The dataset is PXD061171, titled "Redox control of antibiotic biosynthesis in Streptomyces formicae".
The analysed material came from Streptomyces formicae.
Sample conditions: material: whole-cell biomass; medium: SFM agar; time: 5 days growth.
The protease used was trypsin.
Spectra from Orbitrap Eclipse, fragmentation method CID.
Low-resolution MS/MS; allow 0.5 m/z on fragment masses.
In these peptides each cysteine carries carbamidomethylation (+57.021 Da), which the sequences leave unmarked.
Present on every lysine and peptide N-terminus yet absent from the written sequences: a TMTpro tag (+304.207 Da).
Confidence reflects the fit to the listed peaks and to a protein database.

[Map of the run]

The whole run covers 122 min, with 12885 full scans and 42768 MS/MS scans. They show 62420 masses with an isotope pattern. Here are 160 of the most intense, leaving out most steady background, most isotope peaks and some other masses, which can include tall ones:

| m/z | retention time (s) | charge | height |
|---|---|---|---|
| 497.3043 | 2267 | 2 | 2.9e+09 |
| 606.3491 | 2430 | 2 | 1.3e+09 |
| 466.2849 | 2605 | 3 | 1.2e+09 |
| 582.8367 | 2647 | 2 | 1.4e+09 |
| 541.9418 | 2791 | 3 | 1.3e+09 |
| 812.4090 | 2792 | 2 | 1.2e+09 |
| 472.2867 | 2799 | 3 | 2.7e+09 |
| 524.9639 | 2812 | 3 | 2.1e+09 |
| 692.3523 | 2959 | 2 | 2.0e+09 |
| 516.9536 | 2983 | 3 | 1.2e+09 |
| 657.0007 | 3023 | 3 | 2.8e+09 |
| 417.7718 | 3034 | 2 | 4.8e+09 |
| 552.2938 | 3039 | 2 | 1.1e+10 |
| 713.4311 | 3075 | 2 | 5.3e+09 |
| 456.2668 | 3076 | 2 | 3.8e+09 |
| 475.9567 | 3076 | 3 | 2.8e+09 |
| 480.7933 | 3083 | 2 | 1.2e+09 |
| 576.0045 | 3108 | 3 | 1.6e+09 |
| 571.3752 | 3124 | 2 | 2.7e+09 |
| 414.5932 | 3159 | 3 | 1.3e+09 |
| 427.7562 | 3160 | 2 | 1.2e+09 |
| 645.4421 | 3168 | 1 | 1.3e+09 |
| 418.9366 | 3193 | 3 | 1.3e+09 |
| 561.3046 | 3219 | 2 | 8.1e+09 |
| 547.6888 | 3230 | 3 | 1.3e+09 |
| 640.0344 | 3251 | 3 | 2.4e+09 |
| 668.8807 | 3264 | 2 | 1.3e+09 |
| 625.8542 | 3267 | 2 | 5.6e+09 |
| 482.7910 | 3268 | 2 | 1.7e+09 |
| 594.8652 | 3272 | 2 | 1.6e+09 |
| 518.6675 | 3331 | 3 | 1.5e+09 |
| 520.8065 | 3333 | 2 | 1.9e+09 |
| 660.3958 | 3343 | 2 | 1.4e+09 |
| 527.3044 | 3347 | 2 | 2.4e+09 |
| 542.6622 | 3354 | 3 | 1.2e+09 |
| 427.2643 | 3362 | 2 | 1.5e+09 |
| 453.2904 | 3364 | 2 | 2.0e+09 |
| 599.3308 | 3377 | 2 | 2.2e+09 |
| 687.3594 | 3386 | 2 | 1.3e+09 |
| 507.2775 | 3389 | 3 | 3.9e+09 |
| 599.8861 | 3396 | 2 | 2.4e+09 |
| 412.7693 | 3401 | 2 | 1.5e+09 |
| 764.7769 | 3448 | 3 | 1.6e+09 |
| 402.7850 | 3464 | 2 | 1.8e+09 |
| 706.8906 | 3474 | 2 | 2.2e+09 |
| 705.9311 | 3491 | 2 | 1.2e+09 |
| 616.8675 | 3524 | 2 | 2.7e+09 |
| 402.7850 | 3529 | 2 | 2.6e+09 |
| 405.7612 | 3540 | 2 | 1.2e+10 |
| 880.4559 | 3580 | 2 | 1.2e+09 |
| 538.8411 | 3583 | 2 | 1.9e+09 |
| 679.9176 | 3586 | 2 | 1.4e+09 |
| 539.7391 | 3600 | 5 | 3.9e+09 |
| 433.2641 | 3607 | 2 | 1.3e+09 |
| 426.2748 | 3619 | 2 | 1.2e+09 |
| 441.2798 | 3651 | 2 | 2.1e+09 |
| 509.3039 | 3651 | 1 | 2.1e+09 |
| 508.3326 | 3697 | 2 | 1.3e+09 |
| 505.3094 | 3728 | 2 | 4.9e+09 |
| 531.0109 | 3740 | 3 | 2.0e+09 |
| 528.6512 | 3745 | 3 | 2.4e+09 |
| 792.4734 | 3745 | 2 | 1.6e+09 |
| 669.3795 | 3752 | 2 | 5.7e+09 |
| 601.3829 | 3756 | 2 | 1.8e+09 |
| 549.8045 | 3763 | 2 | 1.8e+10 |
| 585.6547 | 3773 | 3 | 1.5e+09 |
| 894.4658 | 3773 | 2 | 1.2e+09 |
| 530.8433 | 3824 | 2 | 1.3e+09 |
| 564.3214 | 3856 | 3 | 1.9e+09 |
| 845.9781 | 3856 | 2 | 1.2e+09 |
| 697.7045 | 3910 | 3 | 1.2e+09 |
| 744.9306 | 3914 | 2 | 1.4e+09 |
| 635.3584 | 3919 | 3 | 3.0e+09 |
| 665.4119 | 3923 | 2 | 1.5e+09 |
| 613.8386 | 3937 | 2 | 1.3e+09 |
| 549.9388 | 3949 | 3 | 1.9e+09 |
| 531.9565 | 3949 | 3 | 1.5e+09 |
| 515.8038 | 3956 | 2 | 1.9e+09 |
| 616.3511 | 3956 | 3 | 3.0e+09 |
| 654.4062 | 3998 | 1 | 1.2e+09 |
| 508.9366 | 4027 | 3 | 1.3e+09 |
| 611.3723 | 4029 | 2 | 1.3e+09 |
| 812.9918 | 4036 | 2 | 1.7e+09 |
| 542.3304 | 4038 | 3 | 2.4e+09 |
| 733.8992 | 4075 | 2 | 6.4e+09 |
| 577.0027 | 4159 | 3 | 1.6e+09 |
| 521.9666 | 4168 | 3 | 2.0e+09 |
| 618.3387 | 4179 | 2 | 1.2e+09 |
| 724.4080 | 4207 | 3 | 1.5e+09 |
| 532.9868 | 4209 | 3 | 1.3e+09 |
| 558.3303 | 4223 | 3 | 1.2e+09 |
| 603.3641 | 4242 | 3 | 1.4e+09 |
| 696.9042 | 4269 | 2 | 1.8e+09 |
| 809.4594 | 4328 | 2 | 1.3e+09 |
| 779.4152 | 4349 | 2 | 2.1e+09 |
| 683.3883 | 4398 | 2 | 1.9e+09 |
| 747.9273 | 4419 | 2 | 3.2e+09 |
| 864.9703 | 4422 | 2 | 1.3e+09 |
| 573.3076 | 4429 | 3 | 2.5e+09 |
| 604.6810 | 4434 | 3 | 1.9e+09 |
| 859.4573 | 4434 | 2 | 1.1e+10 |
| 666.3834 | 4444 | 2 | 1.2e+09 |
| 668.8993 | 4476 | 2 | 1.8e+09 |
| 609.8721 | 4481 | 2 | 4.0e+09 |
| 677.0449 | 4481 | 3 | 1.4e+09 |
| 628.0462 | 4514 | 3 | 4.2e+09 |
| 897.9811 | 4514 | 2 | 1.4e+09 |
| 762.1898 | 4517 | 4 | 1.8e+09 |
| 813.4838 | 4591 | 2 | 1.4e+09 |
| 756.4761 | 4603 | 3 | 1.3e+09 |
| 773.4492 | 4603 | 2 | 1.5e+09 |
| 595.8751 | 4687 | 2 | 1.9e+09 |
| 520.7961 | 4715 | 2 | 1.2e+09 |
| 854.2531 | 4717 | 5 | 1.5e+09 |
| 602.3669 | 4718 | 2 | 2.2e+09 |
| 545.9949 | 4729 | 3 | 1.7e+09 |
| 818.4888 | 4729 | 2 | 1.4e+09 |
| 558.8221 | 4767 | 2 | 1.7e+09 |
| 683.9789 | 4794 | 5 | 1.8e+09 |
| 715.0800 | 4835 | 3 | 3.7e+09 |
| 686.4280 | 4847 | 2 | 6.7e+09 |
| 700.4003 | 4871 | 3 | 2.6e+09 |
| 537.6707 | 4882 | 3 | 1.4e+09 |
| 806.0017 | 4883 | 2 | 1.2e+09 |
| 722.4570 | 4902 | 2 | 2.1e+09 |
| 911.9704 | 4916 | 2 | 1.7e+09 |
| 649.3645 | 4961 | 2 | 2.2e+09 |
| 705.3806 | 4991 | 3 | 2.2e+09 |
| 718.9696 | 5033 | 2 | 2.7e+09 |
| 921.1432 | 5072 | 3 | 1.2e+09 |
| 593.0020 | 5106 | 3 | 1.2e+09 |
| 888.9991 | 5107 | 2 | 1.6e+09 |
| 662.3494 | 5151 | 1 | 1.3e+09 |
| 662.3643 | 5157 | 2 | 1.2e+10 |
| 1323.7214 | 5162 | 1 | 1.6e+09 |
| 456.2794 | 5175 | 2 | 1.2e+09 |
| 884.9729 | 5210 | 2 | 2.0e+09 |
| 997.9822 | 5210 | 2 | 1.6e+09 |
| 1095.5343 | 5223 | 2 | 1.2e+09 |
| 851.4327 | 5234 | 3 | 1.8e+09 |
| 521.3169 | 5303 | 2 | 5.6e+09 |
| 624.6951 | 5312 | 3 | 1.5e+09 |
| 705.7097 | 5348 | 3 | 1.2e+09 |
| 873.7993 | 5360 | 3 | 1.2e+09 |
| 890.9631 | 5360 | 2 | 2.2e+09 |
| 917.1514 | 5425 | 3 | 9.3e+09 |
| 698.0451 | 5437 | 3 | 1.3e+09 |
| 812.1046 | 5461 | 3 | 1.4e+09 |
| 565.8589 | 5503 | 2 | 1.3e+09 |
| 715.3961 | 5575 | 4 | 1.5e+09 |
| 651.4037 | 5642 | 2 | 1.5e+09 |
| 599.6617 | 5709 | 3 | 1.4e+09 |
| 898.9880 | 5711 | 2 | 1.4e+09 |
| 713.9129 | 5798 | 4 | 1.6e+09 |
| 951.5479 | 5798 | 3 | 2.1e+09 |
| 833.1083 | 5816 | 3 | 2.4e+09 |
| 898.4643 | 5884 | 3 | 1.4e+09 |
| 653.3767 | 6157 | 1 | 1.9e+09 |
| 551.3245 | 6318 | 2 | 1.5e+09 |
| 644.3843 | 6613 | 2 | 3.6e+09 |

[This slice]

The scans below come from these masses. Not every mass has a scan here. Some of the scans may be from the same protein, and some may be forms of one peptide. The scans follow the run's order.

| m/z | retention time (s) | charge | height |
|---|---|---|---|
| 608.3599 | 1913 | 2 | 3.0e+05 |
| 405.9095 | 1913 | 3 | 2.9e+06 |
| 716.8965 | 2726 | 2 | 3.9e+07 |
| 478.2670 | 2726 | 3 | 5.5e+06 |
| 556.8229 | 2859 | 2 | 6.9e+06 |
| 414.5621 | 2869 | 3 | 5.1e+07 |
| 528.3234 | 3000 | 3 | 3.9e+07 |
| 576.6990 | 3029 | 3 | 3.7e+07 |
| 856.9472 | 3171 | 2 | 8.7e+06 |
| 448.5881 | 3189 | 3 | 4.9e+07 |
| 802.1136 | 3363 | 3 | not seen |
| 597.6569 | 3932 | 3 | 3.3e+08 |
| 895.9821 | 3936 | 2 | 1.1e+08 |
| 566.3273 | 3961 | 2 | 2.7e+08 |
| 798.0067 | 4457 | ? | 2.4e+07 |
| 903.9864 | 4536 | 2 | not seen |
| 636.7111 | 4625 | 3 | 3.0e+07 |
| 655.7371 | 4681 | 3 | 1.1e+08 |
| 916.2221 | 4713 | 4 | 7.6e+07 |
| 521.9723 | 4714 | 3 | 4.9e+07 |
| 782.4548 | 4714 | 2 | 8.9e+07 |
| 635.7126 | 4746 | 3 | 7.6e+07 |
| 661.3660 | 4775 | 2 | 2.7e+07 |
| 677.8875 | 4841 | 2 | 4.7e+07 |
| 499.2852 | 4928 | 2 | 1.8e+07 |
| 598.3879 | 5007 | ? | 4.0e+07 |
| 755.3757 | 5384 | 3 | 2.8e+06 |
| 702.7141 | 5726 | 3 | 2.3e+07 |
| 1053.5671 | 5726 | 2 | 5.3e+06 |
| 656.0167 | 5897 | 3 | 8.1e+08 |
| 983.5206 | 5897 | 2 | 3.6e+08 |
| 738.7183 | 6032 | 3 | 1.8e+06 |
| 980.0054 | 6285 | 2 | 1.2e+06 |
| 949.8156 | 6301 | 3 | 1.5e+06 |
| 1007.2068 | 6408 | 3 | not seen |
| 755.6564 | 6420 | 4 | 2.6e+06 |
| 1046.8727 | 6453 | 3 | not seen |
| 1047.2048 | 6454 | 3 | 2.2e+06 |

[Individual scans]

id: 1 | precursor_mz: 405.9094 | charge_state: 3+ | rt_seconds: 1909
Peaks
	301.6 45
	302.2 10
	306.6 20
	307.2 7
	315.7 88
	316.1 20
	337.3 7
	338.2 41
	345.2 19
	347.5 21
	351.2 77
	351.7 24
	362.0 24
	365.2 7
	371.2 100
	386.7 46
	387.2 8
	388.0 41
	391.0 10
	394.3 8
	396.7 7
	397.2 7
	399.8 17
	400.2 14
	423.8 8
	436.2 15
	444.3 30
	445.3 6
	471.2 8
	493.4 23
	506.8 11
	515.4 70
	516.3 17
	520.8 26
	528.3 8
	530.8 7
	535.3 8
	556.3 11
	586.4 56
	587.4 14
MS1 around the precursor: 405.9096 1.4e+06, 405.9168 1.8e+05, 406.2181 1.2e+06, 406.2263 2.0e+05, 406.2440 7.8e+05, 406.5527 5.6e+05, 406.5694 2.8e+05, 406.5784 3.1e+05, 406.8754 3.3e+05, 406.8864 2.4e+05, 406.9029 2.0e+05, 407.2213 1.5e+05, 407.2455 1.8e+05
Match: TSHAAVVAR
Confidence: very high, 99%
Fragment ions:
315.7	b(3)++
345.2	y(3)
351.2	b(4)++
386.7	b(5)++
396.7	y(8)-H2O++
400.2	p-H2O+++
436.2	b(6)++
444.3	y(4)
445.3	y(4) 13C
493.4	b(2)
515.4	y(5)
516.3	y(5) 13C
586.4	y(6)
587.4	y(6) 13C

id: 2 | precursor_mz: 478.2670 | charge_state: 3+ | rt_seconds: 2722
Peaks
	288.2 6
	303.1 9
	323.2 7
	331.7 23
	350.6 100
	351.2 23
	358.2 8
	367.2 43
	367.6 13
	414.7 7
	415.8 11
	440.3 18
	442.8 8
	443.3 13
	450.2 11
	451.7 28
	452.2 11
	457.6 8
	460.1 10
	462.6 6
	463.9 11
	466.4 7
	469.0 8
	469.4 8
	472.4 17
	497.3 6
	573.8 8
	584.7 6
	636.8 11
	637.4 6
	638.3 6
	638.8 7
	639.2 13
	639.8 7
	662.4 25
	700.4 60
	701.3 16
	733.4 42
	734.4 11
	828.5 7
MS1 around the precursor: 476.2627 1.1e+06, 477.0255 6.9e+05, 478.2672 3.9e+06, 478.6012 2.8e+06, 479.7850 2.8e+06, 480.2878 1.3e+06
Match: QTAGAPYPAPR
Confidence: very high, 99%
Fragment ions:
350.6	y(6)++
367.2	b(5)++
414.7	y(8)++
415.8	b(6)++
440.3	y(4)
450.2	y(9)++
472.4	p-H2O+++
497.3	b(7)++
662.4	b(4)
700.4	y(6)
701.3	y(6) 13C
733.4	b(5)
734.4	b(5) 13C
828.5	y(8)

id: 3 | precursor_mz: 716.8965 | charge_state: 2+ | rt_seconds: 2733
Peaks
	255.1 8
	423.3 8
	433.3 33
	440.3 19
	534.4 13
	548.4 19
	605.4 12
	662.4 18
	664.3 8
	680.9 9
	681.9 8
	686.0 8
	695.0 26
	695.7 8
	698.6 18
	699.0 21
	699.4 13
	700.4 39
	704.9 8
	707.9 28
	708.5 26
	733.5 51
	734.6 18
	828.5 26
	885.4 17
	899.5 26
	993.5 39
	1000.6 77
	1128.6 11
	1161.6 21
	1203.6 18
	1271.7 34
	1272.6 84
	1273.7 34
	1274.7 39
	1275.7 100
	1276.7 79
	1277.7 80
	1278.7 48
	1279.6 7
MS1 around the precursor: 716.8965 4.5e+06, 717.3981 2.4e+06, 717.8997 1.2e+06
Same neutral mass as scan 2, in a different charge state and at about the same time. Recurring here: scan 2's b(4), b(5), y(4), y(6) and y(8).
Match: QTAGAPYPAPR
Confidence: very high, 99%
Fragment ions:
255.1	y(2)-NH3
423.3	y(4)-NH3
433.3	b(1)
440.3	y(4)
534.4	b(2)
605.4	b(3)
662.4	b(4)
700.4	y(6)
707.9	p-H2O++
733.5	b(5)
734.6	b(5) 13C
828.5	y(8)
899.5	y(9)
993.5	b(7)
1000.6	y(10)
1161.6	b(9)

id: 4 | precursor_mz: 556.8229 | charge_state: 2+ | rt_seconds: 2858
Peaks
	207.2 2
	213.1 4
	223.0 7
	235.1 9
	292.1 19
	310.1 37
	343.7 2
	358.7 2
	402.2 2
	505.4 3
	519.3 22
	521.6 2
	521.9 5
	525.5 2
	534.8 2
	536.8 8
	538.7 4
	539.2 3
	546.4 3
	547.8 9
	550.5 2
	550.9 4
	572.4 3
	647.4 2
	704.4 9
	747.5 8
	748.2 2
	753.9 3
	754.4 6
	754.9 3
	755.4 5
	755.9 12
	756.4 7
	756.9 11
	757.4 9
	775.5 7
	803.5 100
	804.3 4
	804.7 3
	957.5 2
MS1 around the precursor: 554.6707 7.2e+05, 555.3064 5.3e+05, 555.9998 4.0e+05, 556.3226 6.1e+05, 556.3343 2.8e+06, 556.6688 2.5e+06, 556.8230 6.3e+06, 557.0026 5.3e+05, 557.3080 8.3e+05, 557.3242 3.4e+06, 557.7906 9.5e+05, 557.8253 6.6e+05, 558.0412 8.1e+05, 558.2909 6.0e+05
Match: AAVTGVPHG
Confidence: very high, 99%
Fragment ions:
213.1	y(2)
292.1	y(3)-H2O
310.1	y(3)
519.3	b(8)++
546.4	b(3)
547.8	p-H2O++
647.4	b(4)
704.4	b(5)
775.5	a(6)
803.5	b(6)

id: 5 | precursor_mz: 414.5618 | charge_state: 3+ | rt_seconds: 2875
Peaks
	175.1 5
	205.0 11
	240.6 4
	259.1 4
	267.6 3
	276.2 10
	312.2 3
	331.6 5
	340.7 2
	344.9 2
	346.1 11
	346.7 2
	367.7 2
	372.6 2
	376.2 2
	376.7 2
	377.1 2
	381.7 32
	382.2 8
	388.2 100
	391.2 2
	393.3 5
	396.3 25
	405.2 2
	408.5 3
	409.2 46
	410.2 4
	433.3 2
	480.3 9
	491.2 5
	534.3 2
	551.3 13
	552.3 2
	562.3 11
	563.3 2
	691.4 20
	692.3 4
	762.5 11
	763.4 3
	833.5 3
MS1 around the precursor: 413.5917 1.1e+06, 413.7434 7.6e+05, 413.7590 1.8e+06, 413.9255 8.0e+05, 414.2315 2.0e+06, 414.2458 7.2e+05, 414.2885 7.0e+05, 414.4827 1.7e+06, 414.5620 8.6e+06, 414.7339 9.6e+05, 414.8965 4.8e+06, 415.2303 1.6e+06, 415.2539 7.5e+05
Match: WAEAAPHR
Confidence: very high, 99%
Fragment ions:
175.1	y(1)
205.0	y(3)++
240.6	y(4)++
276.2	y(5)++
312.2	y(2)
340.7	y(6)++
346.1	b(3)++
376.2	y(7)++
381.7	b(4)++
391.2	y(3)-H2O
409.2	y(3)
410.2	y(3) 13C
480.3	y(4)
491.2	b(1)
551.3	y(5)
552.3	y(5) 13C
562.3	b(2)
563.3	b(2) 13C
691.4	b(3)
692.3	b(3) 13C
762.5	b(4)
763.4	b(4) 13C
833.5	b(5)

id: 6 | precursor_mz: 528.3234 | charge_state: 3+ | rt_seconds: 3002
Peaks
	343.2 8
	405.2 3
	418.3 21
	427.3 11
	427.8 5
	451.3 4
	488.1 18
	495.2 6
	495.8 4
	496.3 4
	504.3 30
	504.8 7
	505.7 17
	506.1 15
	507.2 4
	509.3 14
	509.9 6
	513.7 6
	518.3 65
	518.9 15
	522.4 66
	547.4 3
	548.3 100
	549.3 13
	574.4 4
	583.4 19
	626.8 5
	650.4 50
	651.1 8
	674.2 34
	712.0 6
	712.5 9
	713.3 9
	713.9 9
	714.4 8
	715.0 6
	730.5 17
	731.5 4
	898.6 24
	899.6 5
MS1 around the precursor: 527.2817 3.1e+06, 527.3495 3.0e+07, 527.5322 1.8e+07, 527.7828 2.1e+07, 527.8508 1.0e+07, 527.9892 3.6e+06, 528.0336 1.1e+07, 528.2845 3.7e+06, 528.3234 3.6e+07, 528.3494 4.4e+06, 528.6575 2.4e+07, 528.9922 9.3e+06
Match: IPGGTPAHPK
Confidence: very high, 99%
Fragment ions:
343.2	y(3)++
405.2	b(6)-H2O++
418.3	b(1)
427.3	y(5)++
451.3	y(1)
506.1	y(7)++
509.3	b(8)-H2O++
518.3	b(8)++
522.4	p-H2O+++
548.3	y(2)
549.3	y(2) 13C
574.4	y(9)-H2O++
583.4	y(9)++
712.5	b(5)-H2O
730.5	b(5)
731.5	b(5) 13C
898.6	b(7)
899.6	b(7) 13C

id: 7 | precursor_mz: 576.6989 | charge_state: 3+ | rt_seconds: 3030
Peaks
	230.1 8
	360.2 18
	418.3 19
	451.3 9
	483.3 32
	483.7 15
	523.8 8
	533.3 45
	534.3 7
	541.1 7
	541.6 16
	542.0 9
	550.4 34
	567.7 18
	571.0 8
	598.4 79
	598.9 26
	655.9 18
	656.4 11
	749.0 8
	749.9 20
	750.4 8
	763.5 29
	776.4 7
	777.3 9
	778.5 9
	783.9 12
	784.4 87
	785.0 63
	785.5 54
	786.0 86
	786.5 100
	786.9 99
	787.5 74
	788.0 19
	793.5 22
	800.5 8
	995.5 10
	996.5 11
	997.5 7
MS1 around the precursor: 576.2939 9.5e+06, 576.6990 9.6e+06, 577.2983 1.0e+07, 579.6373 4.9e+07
Match: IDKPSQK
Confidence: very high, 98%
Fragment ions:
418.3	b(1)
451.3	y(1)
483.3	b(3)++
533.3	b(2)
534.3	b(2) 13C
571.0	p-H2O+++
598.4	y(5)++
655.9	y(6)++
763.5	y(4)

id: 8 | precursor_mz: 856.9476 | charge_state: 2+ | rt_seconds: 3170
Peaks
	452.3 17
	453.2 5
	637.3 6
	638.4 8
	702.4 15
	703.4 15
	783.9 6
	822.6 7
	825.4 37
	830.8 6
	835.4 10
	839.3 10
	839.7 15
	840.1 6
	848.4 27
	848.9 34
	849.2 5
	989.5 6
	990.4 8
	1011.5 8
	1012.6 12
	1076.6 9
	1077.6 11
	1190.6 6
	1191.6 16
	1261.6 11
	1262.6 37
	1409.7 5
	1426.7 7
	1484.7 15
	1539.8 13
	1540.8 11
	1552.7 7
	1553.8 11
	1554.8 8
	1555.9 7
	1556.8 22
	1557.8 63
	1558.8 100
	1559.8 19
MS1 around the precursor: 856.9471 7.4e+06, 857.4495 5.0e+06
Match: FANSGTEANSAAIR
Confidence: high, 90%
Fragment ions:
452.3	b(1)
453.2	b(1) 13C
637.3	b(3)
702.4	y(7)
848.9	p-NH3++
989.5	y(10)
1011.5	b(7)
1076.6	y(11)
1190.6	y(12)
1261.6	y(13)

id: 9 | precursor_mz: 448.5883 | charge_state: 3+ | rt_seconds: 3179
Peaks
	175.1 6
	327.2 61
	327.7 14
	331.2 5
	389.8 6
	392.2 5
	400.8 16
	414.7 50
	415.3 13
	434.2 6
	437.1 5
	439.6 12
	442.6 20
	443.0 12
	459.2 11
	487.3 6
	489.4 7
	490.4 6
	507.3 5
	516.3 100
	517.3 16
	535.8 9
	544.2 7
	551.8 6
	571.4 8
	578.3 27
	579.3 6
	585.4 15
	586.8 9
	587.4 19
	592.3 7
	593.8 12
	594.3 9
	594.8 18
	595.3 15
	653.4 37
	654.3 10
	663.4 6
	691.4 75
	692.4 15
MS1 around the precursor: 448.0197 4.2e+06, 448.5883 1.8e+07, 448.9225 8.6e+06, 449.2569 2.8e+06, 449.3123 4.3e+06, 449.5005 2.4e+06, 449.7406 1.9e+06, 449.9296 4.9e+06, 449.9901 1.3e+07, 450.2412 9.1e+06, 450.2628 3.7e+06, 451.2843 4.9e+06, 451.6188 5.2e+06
Match: SWLHGQGVR
Confidence: very high, 99%
Fragment ions:
175.1	y(1)
327.2	y(6)++
331.2	y(3)
392.2	b(1)
414.7	b(4)++
459.2	y(4)
507.3	b(6)++
516.3	y(5)
517.3	y(5) 13C
535.8	b(7)++
578.3	b(2)
579.3	b(2) 13C
585.4	b(8)++
653.4	y(6)
654.3	y(6) 13C
663.4	a(3)
691.4	b(3)
692.4	b(3) 13C

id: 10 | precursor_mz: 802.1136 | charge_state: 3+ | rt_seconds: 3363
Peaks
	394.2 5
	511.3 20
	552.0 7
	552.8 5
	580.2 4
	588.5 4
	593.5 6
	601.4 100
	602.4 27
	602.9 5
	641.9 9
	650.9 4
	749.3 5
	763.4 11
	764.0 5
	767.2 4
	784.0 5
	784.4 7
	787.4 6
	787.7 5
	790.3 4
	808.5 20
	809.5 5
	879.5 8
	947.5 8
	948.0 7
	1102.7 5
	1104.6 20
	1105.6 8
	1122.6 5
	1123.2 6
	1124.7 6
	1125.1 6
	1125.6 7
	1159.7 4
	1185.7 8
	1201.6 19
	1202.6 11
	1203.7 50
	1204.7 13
Match: RITEQIGTPPQAPAEAPAPR
Confidence: high, 90%
Fragment ions:
511.3	y(5)
552.0	b(7)++
601.4	y(12)++
641.9	b(9)-H2O++
650.9	b(9)++
763.4	b(11)++
787.4	b(4)-NH3
808.5	y(8)
809.5	y(8) 13C
879.5	y(9)
947.5	b(15)++
1102.7	b(7)
1104.6	y(11)
1105.6	y(11) 13C
1185.7	b(8)-H2O
1201.6	y(12)
1202.6	y(12) 13C
1203.7	b(8)
1204.7	b(8) 13C

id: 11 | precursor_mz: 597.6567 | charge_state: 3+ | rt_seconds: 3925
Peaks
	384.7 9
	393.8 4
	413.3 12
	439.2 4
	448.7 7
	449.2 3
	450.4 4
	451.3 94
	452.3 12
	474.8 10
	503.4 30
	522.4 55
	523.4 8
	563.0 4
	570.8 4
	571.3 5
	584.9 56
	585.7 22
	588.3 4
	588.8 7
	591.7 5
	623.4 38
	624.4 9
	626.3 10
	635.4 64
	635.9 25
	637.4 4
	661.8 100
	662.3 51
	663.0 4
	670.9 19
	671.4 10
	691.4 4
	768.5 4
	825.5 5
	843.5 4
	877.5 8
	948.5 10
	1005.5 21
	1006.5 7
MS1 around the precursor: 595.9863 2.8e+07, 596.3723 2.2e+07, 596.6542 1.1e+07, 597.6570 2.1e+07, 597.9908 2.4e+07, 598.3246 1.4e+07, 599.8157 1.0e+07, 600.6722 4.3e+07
Match: EAWADAGYTAK
Confidence: very high, 99%
Fragment ions:
393.8	y(4)++
413.3	y(5)-H2O++
439.2	b(5)++
451.3	y(1)
452.3	y(1) 13C
474.8	b(6)++
503.4	b(7)++
522.4	y(2)
523.4	y(2) 13C
584.9	b(8)++
623.4	y(3)
624.4	y(3) 13C
626.3	b(9)-H2O++
635.4	b(9)++
661.8	b(10)-H2O++
691.4	b(3)
768.5	y(4)-H2O
825.5	y(5)-H2O
843.5	y(5)
877.5	b(5)
948.5	b(6)
1005.5	b(7)
1006.5	b(7) 13C

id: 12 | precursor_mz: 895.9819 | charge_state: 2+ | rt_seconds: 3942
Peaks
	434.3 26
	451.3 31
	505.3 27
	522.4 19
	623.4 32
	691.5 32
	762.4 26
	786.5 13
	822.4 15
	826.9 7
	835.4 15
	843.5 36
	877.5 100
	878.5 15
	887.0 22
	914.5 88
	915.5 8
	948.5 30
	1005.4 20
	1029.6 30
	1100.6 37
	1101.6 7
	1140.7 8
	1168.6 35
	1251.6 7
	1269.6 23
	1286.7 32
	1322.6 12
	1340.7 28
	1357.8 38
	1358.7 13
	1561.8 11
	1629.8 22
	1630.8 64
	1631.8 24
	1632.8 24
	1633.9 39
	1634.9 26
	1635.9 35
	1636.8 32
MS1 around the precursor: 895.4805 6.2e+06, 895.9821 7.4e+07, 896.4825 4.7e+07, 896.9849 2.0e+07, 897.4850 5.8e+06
The same neutral mass as scan 11, in a different charge state and at about the same time. The peaks in common include that scan's b(3), b(5), b(6), b(7), y(1), y(2), y(3) and y(5).
Match: EAWADAGYTAK
Confidence: very high, 99%
Fragment ions:
434.3	b(1)
451.3	y(1)
505.3	b(2)
522.4	y(2)
623.4	y(3)
691.5	b(3)
762.4	b(4)
786.5	y(4)
843.5	y(5)
877.5	b(5)
878.5	b(5) 13C
887.0	p-H2O++
914.5	y(6)
915.5	y(6) 13C
948.5	b(6)
1005.4	b(7)
1029.6	y(7)
1100.6	y(8)
1101.6	y(8) 13C
1140.7	a(8)
1168.6	b(8)
1251.6	b(9)-H2O
1269.6	b(9)
1286.7	y(9)
1322.6	b(10)-H2O
1340.7	b(10)
1357.8	y(10)
1358.7	y(10) 13C

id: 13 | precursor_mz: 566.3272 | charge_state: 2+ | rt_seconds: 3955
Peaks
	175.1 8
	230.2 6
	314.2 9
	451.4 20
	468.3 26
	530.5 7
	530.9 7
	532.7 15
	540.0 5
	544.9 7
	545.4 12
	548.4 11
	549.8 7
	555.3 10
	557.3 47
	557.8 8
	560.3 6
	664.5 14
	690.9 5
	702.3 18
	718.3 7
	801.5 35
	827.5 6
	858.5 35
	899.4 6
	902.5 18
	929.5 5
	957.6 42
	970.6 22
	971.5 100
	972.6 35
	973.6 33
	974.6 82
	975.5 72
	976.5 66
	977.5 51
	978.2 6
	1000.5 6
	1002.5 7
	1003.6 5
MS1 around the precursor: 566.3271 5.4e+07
Match: YSFVGVR
Confidence: very high, 99%
Fragment ions:
175.1	y(1)
314.2	y(3)-NH3
468.3	b(1)
555.3	b(2)
557.3	p-H2O++
560.3	y(5)-NH3
664.5	y(6)
702.3	b(3)
801.5	b(4)
858.5	b(5)
929.5	a(6)
957.6	b(6)

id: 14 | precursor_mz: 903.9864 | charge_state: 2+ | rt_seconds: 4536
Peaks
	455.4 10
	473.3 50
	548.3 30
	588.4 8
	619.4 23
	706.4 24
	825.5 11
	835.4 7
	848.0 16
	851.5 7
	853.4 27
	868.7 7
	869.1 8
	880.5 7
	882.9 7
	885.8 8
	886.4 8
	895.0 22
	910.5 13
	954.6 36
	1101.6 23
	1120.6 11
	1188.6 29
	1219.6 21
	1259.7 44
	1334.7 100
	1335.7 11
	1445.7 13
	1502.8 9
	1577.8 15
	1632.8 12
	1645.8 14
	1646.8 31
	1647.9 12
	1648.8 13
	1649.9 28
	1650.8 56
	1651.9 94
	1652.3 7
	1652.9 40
Match: GGEASFGPLVDQVAR
Confidence: very high, 99%
Fragment ions:
455.4	y(4)-H2O
473.3	y(4)
548.3	b(3)
588.4	y(5)
619.4	b(4)
706.4	b(5)
825.5	a(6)
835.4	b(6)-H2O
853.4	b(6)
880.5	y(8)-NH3
895.0	p-H2O++
910.5	b(7)
954.6	y(9)
1101.6	y(10)
1120.6	b(9)
1188.6	y(11)
1219.6	b(10)
1259.7	y(12)
1334.7	b(11)
1335.7	b(11) 13C
1445.7	y(14) or b(12)-NH3
1632.8	b(14)

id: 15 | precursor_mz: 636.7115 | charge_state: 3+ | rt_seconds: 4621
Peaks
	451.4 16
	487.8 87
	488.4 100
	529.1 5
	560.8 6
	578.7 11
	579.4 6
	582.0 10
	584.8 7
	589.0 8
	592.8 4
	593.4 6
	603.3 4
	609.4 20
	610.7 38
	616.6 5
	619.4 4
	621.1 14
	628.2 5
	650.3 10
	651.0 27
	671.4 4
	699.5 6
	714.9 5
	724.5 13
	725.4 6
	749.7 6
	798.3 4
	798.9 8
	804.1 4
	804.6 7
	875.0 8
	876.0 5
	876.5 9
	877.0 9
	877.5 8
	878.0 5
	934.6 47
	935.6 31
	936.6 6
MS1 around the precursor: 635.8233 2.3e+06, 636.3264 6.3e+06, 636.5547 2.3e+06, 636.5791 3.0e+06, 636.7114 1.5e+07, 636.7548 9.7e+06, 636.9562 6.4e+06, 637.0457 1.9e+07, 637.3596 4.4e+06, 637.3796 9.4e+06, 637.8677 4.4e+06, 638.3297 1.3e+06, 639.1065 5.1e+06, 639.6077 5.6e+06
Match: RWVIDPIDGTK
Confidence: very high, 98%
Fragment ions:
451.4	y(1)
487.8	b(5)++
582.0	y(8)++
592.8	b(7)++
609.4	y(3)
619.4	a(2)
650.3	b(8)++
724.5	y(4) or y(10)++
934.6	y(6)
935.6	y(6) 13C

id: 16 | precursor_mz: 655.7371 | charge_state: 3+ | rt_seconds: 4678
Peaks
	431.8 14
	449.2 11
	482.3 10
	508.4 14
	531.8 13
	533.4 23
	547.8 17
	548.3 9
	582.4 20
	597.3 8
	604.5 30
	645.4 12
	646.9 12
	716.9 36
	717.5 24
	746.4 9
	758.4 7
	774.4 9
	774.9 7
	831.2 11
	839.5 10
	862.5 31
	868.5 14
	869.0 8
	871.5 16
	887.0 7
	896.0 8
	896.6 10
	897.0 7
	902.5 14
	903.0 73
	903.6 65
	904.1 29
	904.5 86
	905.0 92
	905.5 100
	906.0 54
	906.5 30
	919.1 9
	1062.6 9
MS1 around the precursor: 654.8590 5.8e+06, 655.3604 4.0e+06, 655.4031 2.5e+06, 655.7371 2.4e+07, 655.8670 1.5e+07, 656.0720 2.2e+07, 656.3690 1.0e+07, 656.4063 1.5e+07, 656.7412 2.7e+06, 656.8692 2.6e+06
Match: LDKELIGNVSLR
Confidence: very high, 99%
Fragment ions:
533.4	b(2)
547.8	b(4)++
604.5	b(5)++
645.4	y(6)
716.9	y(10)++
746.4	b(8)++
758.4	y(7)
774.4	y(11)++
839.5	b(10)++
871.5	y(8)
887.0	b(11)-H2O++
896.0	b(11)++

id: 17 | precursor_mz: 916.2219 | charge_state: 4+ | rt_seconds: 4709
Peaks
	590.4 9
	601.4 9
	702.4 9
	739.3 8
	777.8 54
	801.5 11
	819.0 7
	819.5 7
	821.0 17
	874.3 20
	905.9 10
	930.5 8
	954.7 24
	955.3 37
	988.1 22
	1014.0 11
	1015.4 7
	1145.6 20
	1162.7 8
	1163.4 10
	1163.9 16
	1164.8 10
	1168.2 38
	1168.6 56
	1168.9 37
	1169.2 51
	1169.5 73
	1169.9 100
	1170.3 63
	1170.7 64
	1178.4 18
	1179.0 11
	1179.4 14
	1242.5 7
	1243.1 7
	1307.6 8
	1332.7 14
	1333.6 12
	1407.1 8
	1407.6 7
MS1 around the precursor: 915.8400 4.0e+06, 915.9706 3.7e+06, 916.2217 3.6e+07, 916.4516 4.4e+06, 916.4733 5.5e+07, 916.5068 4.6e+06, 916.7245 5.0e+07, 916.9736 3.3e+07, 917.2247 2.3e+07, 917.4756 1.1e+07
Match: KLSLEQSLEFCRDDECIEVTPETVR
Confidence: high, 90%
Fragment ions:
590.4	b(5)++
601.4	y(5)
702.4	y(6)
739.3	b(13)+++
777.8	b(14)+++
801.5	y(7)
819.0	b(9)++
930.5	y(8)
954.7	b(18)+++
1162.7	b(5)-NH3
1163.4	b(24)+++
1169.2	y(19)-H2O++
1178.4	y(19)++
1242.5	y(20)++
1307.6	b(6)
1332.7	y(11)
1333.6	y(11) 13C
1407.1	y(23)++

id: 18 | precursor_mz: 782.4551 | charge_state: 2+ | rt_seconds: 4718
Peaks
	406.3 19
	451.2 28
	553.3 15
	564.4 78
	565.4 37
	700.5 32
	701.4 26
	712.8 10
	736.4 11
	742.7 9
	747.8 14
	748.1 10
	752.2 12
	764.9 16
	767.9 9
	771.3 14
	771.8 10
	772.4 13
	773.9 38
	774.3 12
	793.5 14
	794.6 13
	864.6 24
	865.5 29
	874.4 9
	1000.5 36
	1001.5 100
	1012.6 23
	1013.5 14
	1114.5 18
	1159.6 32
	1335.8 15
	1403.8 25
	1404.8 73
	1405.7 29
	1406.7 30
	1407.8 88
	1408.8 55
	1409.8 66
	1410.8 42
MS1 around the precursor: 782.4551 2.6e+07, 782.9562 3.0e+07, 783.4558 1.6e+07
Match: TFFAGGDLK
Confidence: very high, 99%
Fragment ions:
406.3	b(1)
451.2	y(1)
553.3	b(2)
564.4	y(2)
565.4	y(2) 13C
700.5	b(3)
736.4	y(4)
771.3	b(4)
773.9	p-H2O++
793.5	y(5)
864.6	y(6)
1000.5	b(7)

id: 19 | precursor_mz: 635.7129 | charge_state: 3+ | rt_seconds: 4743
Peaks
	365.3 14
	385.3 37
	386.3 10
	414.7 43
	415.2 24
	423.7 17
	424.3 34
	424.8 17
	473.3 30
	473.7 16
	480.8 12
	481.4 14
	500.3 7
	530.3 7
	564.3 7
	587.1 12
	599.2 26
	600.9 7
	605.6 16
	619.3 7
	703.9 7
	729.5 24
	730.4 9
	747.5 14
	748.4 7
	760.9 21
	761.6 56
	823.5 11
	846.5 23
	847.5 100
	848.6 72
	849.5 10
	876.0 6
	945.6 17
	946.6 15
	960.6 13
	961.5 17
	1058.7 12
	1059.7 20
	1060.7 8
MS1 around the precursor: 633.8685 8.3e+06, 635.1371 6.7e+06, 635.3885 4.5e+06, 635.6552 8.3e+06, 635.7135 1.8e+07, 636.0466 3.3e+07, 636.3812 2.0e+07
Match: INAGSVVLPLHDPIR
Confidence: high, 90%
Fragment ions:
385.3	y(3)
386.3	y(3) 13C
424.3	y(7)++
473.3	b(7)++
480.8	y(8)++
500.3	y(4)
619.3	y(5)-H2O
703.9	b(11)++
729.5	b(5)-H2O
747.5	b(5)
748.4	b(5) 13C
760.9	b(12)++
846.5	b(6)
847.5	y(7)
945.6	b(7)
960.6	y(8)
1058.7	b(8)
1059.7	y(9)
1060.7	y(9) 13C

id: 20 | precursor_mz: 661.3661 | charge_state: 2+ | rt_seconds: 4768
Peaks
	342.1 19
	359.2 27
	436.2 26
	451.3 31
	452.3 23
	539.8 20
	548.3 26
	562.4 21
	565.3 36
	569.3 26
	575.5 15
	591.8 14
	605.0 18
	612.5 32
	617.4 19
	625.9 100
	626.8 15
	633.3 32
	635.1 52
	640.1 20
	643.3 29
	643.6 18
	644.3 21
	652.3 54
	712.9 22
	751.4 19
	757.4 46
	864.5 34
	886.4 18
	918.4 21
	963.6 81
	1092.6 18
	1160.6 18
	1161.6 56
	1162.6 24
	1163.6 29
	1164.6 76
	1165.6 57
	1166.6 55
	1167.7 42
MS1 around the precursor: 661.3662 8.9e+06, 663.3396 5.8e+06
Match: MEWIVPSR
Confidence: high, 95%
Fragment ions:
342.1	y(3)-NH3
359.2	y(3)
436.2	b(1)
565.3	b(2)
652.3	p-H2O++
751.4	b(3)
757.4	y(6)
864.5	b(4)
886.4	y(7)
963.6	b(5)

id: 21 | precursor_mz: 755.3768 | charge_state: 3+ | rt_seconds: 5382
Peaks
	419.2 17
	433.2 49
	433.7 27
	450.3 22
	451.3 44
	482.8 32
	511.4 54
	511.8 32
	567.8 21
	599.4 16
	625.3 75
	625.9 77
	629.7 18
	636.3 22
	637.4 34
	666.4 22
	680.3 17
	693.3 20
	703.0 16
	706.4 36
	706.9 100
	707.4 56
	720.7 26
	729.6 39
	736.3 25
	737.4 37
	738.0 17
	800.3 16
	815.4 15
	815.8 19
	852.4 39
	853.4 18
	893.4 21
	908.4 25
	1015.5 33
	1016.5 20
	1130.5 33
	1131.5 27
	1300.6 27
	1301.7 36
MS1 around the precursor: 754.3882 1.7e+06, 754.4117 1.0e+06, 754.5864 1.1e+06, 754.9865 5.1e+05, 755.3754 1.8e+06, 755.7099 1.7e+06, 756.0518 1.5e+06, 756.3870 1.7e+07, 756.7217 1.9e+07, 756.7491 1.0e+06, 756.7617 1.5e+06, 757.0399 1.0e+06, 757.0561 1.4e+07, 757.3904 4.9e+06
Match: FFHEVGLDYVSCSPFR
Confidence: very high, 99%
Fragment ions:
419.2	y(3)
433.2	b(4)++
482.8	b(5)++
511.4	b(6)++
567.8	b(7)++
599.4	b(2)
625.3	b(8)++
666.4	y(5)
706.9	b(9)++
736.3	y(6)-NH3 or b(3)
800.3	b(11)++
852.4	y(7)
853.4	y(7) 13C
1015.5	y(8)
1016.5	y(8) 13C
1130.5	y(9)
1131.5	y(9) 13C
1300.6	y(11)

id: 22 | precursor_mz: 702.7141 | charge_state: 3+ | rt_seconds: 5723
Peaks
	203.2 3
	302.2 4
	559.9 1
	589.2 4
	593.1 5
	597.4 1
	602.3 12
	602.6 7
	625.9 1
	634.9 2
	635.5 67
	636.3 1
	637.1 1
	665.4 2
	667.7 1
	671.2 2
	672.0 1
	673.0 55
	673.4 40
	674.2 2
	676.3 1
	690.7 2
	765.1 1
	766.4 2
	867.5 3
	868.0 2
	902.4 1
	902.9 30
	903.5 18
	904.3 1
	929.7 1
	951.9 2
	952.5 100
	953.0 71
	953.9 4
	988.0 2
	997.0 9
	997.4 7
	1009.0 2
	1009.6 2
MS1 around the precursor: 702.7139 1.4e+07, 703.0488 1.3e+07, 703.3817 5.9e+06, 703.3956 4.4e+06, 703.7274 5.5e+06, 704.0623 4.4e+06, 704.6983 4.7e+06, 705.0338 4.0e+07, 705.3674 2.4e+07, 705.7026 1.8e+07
Match: IAALNDSFGFGGHNVVLA
Confidence: high, 85%
Fragment ions:
203.2	y(2)
302.2	y(3)
602.6	y(12)++
673.4	b(4)
902.9	b(15)++
952.5	b(16)++

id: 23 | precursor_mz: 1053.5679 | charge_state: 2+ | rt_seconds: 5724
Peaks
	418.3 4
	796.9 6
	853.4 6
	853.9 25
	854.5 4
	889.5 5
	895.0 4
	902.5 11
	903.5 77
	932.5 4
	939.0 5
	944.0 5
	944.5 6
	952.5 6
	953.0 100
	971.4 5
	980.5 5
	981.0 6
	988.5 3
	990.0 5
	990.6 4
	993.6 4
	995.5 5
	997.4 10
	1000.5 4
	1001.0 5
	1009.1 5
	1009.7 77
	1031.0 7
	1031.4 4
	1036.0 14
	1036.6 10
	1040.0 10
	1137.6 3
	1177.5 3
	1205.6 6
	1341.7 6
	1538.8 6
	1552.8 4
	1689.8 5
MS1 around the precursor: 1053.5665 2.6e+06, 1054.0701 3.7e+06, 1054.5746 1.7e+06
Match: IAALNDSFGFGGHNVVLA
Confidence: low, 55%
Fragment ions:
418.3	b(1)
853.9	b(14)++
902.5	b(6)
903.5	b(15)++
971.4	b(7)-H2O

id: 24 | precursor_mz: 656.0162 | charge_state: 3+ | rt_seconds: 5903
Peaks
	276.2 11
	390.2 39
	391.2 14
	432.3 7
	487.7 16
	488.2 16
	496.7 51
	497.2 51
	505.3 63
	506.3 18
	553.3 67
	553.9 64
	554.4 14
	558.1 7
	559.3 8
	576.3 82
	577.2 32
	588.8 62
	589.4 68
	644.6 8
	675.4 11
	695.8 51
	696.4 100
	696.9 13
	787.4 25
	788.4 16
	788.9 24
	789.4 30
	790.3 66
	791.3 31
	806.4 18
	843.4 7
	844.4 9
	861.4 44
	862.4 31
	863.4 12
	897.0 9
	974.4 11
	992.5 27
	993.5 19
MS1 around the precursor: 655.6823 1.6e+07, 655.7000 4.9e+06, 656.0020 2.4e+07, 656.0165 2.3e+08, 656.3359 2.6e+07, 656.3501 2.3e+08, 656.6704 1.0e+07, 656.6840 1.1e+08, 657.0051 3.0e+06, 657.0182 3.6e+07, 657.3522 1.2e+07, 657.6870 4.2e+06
Match: SIPGFGELADVWNTR
Confidence: very high, 99%
Fragment ions:
276.2	y(2)
390.2	y(3)
391.2	y(3) 13C
432.3	b(6)++
487.7	y(8)++ or b(7)-H2O++
496.7	b(7)++
505.3	b(2)
506.3	b(2) 13C
553.3	b(8)++
559.3	y(4)-NH3
576.3	y(4)
577.2	y(4) 13C
588.8	b(9)++
675.4	y(5)
696.4	b(11)++
788.9	b(12)++
790.3	y(6)
791.3	y(6) 13C
806.4	b(5)
843.4	y(7)-H2O
844.4	y(7)-NH3
861.4	y(7)
862.4	y(7) 13C
974.4	y(8)
992.5	b(7)
993.5	b(7) 13C

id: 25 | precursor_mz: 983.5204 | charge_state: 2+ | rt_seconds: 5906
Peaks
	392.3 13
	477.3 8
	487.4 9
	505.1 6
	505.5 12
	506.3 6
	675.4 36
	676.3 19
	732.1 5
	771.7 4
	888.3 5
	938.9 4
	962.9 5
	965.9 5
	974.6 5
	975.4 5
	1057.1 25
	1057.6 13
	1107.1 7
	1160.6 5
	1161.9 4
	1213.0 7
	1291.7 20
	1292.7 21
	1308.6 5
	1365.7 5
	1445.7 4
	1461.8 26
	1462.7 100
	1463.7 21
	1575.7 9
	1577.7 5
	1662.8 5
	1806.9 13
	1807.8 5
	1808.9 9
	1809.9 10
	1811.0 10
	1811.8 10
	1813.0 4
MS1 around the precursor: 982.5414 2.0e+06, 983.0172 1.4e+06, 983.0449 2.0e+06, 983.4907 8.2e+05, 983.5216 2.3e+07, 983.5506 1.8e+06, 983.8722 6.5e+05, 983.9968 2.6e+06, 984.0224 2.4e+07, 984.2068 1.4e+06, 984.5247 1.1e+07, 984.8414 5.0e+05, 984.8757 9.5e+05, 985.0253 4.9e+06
Match: SIPGFGELADVWNTR
Confidence: high, 90%
Fragment ions:
392.3	b(1)
477.3	a(2)
487.4	b(2)-H2O
505.5	b(2)
675.4	y(5)
676.3	y(5) 13C
1160.6	y(10)
1291.7	b(10)
1461.8	y(13)

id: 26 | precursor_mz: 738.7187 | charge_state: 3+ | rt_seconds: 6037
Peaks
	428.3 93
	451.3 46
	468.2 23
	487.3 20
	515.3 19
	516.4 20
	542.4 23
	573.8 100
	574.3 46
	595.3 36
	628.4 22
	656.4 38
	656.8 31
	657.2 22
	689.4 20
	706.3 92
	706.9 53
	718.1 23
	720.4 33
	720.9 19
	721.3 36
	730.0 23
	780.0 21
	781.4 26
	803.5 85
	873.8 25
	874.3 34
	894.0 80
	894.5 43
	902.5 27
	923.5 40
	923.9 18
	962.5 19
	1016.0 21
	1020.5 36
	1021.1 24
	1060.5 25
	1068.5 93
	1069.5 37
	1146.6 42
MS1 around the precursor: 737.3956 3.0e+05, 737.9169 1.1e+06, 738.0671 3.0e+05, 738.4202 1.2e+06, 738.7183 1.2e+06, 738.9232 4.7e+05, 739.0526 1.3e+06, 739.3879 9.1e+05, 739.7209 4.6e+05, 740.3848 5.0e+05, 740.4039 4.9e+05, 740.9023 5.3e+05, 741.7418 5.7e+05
Match: AEFETADPFVFDLPGVR
Confidence: high, 90%
Fragment ions:
428.3	y(4)
487.3	b(2)-H2O
516.4	y(9)-H2O++
573.8	y(10)++
656.4	y(6)
656.8	b(9)++
706.3	b(10)++
780.0	b(11)++
781.4	b(4)
803.5	y(7)
894.0	b(13)++
902.5	y(8)
1020.5	b(16)++
1068.5	b(7)
1069.5	b(7) 13C
1146.6	y(10)

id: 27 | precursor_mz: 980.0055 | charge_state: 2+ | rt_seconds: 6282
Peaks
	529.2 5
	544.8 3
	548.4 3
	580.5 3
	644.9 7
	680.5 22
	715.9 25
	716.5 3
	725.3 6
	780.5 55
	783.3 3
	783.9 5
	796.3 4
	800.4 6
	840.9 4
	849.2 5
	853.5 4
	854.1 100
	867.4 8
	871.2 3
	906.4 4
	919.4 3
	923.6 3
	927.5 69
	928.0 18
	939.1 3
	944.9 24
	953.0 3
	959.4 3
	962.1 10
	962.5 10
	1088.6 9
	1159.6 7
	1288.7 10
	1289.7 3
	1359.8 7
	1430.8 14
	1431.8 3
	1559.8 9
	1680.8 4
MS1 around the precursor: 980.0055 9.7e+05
Match: AALTADQIAEAAEFFS
Confidence: high, 90%
Fragment ions:
529.2	y(4)
800.4	y(7)
853.5	y(8)-H2O
1088.6	b(8)
1159.6	b(9)
1288.7	b(10)
1289.7	b(10) 13C
1359.8	b(11)
1430.8	b(12)
1431.8	b(12) 13C
1559.8	b(13)

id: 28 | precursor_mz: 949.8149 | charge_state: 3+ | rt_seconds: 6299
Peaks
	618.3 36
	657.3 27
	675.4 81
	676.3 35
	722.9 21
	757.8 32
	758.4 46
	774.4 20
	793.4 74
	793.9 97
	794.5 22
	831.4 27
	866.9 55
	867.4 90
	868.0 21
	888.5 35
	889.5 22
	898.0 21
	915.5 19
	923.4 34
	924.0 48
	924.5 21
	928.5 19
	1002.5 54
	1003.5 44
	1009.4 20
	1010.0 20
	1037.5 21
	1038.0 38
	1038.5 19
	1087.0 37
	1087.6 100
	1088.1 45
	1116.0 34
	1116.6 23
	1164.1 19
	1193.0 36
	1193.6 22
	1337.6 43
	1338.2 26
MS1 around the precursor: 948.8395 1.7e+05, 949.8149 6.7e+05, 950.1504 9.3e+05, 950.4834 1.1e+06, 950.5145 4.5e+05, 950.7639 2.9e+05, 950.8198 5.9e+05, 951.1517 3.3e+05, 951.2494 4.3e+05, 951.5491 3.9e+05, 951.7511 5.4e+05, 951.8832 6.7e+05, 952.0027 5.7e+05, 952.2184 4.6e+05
Match: FYEEPTLGAMAAFLGGGGVGTAEAAR
Confidence: high, 90%
Fragment ions:
618.3	y(6)
657.3	y(7)-H2O or b(9)++
675.4	y(7)
676.3	y(7) 13C
774.4	y(8)
831.4	y(9)
866.9	b(13)++
888.5	y(10)
889.5	y(10) 13C
923.4	b(14)++
928.5	y(11)-NH3
1002.5	y(12)
1003.5	y(12) 13C
1009.4	b(17)++
1038.0	b(18)++
1087.0	b(19)++
1116.0	b(20)++
1337.6	b(25)++

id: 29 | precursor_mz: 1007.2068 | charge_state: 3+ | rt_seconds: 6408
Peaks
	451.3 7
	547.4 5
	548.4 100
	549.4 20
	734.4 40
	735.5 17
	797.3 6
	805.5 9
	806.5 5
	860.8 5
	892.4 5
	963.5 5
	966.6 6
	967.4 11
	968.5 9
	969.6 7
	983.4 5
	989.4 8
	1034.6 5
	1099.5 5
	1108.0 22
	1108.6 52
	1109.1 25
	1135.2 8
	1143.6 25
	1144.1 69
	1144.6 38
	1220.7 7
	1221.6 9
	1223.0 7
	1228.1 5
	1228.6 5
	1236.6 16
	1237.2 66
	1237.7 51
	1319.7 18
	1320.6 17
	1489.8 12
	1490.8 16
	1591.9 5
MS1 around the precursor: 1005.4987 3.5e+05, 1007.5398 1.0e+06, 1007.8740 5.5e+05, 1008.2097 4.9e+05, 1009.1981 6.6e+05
Match: PLFEDGASVVGLTFDAQYAWPK
Confidence: high, 90%
Fragment ions:
451.3	y(1)
548.4	y(2)
549.4	y(2) 13C
734.4	y(3)
735.5	y(3) 13C
805.5	y(4)
806.5	y(4) 13C
963.5	b(6)
968.5	y(5)
1034.6	b(7)
1108.0	b(18)++
1144.1	b(19)++
1220.7	b(9)
1236.6	b(20)++
1319.7	b(10)
1320.6	b(10) 13C
1489.8	b(12)

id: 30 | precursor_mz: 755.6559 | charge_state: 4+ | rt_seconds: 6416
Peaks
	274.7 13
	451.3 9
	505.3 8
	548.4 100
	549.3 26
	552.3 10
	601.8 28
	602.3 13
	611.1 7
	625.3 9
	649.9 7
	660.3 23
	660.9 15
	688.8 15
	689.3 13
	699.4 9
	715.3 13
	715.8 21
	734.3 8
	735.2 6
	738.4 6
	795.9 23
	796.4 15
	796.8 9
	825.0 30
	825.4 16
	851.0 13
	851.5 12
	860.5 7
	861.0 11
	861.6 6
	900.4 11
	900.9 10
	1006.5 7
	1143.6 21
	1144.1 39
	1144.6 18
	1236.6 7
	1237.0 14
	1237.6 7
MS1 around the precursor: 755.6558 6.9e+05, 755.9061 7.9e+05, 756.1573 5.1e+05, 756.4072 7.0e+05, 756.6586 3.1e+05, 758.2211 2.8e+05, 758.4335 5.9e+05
The same neutral mass as scan 29, in a different charge state and at about the same time. The peaks in common include scan 29's b(20)++, y(1), y(2) and y(3).
Match: PLFEDGASVVGLTFDAQYAWPK
Confidence: high, 90%
Fragment ions:
274.7	y(2)++
451.3	y(1)
548.4	y(2)
549.3	y(2) 13C
611.1	b(9)++
660.3	b(10)++
688.8	b(11)++
715.3	y(9)++
734.3	y(3)
795.9	b(13)++
851.0	y(12)++
860.5	b(14)-H2O++
900.4	y(13)++
1006.5	a(7)
1143.6	b(19)++
1237.0	b(20)++

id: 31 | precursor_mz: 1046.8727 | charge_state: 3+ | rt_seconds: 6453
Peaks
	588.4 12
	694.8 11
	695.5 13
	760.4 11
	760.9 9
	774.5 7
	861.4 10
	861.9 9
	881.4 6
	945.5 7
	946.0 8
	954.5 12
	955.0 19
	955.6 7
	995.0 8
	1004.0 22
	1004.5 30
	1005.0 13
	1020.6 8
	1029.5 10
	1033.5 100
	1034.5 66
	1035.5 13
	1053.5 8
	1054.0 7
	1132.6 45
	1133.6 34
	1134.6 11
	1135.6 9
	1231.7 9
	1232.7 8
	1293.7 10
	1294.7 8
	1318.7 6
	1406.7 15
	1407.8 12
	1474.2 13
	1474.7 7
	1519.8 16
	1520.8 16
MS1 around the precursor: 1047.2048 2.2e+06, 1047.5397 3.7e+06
Match: ALVWDMDGTLLDSGEVVPDAFVETVR
Confidence: high, 90%
Fragment ions:
588.4	b(3)
760.4	b(11)++
774.5	b(4)
861.4	b(13)++
945.5	b(15)-H2O++
954.5	b(15)++
995.0	b(16)-H2O++
1004.0	b(16)++
1020.6	b(6)
1033.5	y(9)
1034.5	y(9) 13C
1053.5	b(17)++
1132.6	y(10)
1133.6	y(10) 13C
1231.7	y(11)
1232.7	y(11) 13C
1293.7	b(9)
1294.7	b(9) 13C
1406.7	b(10)
1407.8	b(10) 13C
1519.8	b(11)
1520.8	b(11) 13C

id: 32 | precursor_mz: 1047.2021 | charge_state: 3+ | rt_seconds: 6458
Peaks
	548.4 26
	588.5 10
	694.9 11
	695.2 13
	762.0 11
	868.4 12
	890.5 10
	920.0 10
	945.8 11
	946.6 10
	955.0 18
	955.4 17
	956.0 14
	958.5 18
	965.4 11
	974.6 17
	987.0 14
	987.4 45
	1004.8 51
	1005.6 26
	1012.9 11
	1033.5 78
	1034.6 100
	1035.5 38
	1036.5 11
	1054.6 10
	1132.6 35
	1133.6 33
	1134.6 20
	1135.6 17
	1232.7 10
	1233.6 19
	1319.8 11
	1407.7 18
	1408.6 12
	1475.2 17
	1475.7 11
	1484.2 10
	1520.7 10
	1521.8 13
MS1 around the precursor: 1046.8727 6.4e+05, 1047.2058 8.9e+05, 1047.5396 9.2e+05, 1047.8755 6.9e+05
Match: ALVWDMDGTLLDSGEVVPDAFVETVR selected as M+1
Confidence: low, 60%
Fragment ions:
588.5	b(3)
955.0	b(15)++
1033.5	y(9)
1132.6	y(10)

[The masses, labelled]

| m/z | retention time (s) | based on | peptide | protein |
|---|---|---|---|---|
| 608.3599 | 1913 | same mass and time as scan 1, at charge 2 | TSHAAVVAR | Pyruvate, phosphate dikinase (A0A291Q7S1) |
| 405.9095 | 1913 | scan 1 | TSHAAVVAR | Pyruvate, phosphate dikinase (A0A291Q7S1) |
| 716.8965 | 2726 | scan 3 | QTAGAPYPAPR | Enoyl-CoA hydratase [isoleucine degradation] (A0A291QKS7) |
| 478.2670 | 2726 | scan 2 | QTAGAPYPAPR | Enoyl-CoA hydratase [isoleucine degradation] (A0A291QKS7) |
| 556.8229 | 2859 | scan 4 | AAVTGVPHG | Carrier domain-containing protein (A0A291Q723) |
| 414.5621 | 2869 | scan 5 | WAEAAPHR | Carrier domain-containing protein (A0A291Q723) |
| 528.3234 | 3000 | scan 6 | IPGGTPAHPK | Enoyl-CoA hydratase [isoleucine degradation] (A0A291QKS7) |
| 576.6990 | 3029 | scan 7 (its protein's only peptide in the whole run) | IDKPSQK | Lipoprotein (A0A291QDP4) (rests on one peptide) |
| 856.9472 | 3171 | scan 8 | FANSGTEANSAAIR | Carrier domain-containing protein (A0A291Q723) |
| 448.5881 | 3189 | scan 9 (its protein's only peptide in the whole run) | SWLHGQGVR | Fumarate/succinate/L-aspartate dehydrogenase (A0A291Q4V1) (rests on one peptide) |
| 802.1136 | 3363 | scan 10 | RITEQIGTPPQAPAEAPAPR | Carrier domain-containing protein (A0A291Q723) |
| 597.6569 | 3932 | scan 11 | EAWADAGYTAK | 3-oxoacyl-[acyl-carrier-protein] synthase 2 (A0A291Q7I7) |
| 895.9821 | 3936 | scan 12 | EAWADAGYTAK | 3-oxoacyl-[acyl-carrier-protein] synthase 2 (A0A291Q7I7) |
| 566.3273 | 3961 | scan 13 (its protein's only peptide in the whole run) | YSFVGVR | trpE (rests on one peptide) |
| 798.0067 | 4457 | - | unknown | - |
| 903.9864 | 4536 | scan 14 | GGEASFGPLVDQVAR | Carrier domain-containing protein (A0A291Q723) |
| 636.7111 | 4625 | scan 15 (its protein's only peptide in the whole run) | RWVIDPIDGTK | Histidinol-phosphatase (A0A291QFG9) (rests on one peptide) |
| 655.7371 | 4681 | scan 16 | LDKELIGNVSLR | bipA |
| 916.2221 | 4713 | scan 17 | KLSLEQSLEFCRDDECIEVTPETVR | bipA |
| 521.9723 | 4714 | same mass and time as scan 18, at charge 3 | TFFAGGDLK | Enoyl-CoA hydratase [isoleucine degradation] (A0A291QKS7) |
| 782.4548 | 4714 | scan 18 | TFFAGGDLK | Enoyl-CoA hydratase [isoleucine degradation] (A0A291QKS7) |
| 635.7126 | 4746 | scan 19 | INAGSVVLPLHDPIR | Carrier domain-containing protein (A0A291Q723) |
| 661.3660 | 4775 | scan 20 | MEWIVPSR | bipA |
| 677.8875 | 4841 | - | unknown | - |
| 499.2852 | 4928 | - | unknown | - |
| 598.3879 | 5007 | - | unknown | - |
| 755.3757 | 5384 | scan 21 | FFHEVGLDYVSCSPFR | Pyruvate, phosphate dikinase (A0A291Q7S1) |
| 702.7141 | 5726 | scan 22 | IAALNDSFGFGGHNVVLA | 3-oxoacyl-[acyl-carrier-protein] synthase 2 (A0A291Q7I7) |
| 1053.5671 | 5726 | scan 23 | IAALNDSFGFGGHNVVLA (uncertain) | 3-oxoacyl-[acyl-carrier-protein] synthase 2 (A0A291Q7I7), if the peptide is right |
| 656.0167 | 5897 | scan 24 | SIPGFGELADVWNTR | Enoyl-[acyl-carrier-protein] reductase [NADH] (A0A291Q5H1) |
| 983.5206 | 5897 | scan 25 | SIPGFGELADVWNTR | Enoyl-[acyl-carrier-protein] reductase [NADH] (A0A291Q5H1) |
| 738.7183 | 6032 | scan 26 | AEFETADPFVFDLPGVR | Carrier domain-containing protein (A0A291Q723) |
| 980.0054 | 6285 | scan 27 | AALTADQIAEAAEFFS | Pyruvate, phosphate dikinase (A0A291Q7S1) |
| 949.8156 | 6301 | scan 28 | FYEEPTLGAMAAFLGGGGVGTAEAAR | Carrier domain-containing protein (A0A291Q723) |
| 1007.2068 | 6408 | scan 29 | PLFEDGASVVGLTFDAQYAWPK | Enoyl-[acyl-carrier-protein] reductase [NADH] (A0A291Q5H1) |
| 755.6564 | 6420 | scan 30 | PLFEDGASVVGLTFDAQYAWPK | Enoyl-[acyl-carrier-protein] reductase [NADH] (A0A291Q5H1) |
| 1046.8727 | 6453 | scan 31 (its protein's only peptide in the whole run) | ALVWDMDGTLLDSGEVVPDAFVETVR | Phosphoglycolate phosphatase (A0A291Q2L4) (rests on one peptide) |
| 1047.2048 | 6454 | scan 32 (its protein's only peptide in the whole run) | ALVWDMDGTLLDSGEVVPDAFVETVR selected as M+1 (uncertain) | Phosphoglycolate phosphatase (A0A291Q2L4), if the peptide is right (rests on one peptide) |

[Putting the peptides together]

- Scans 1, 21 and 27: 3 peptides of Pyruvate, phosphate dikinase (KY5_2558, A0A291Q7S1). These scans cover residues 463-471, 780-795 and 875-890 of its 911 residues.
- Scans 2, 3, 6 and 18: 3 peptides of Enoyl-CoA hydratase [isoleucine degradation] (KY5_7098, A0A291QKS7). These scans cover residues 64-72, 223-232 and 247-257 of its 723 residues.
- Scans 4, 5, 8, 10, 14, 19, 26 and 28: 8 peptides of Carrier domain-containing protein (KY5_2298c, A0A291Q723). These scans cover residues 30-49, 199-212, 656-670, 1308-1324, 1423-1430, 1992-2017, 2371-2379 and 2515-2529 of its 2641 residues.
- Scans 11, 12 and 22: 2 peptides of 3-oxoacyl-[acyl-carrier-protein] synthase 2 (KY5_2468, A0A291Q7I7). These scans cover residues 85-95 and 399-416 of its 420 residues. Scan 23 may belong here too.
- Scans 16, 17 and 20: 3 peptides of Large ribosomal subunit assembly factor BipA (bipA, A0A291QF95). These scans cover residues 353-364, 457-464 and 579-603 of its 624 residues.
- Scans 24, 25, 29 and 30: 2 peptides of Enoyl-[acyl-carrier-protein] reductase [NADH] (KY5_1719c, A0A291Q5H1). These scans cover residues 130-151 and 195-209 of its 253 residues.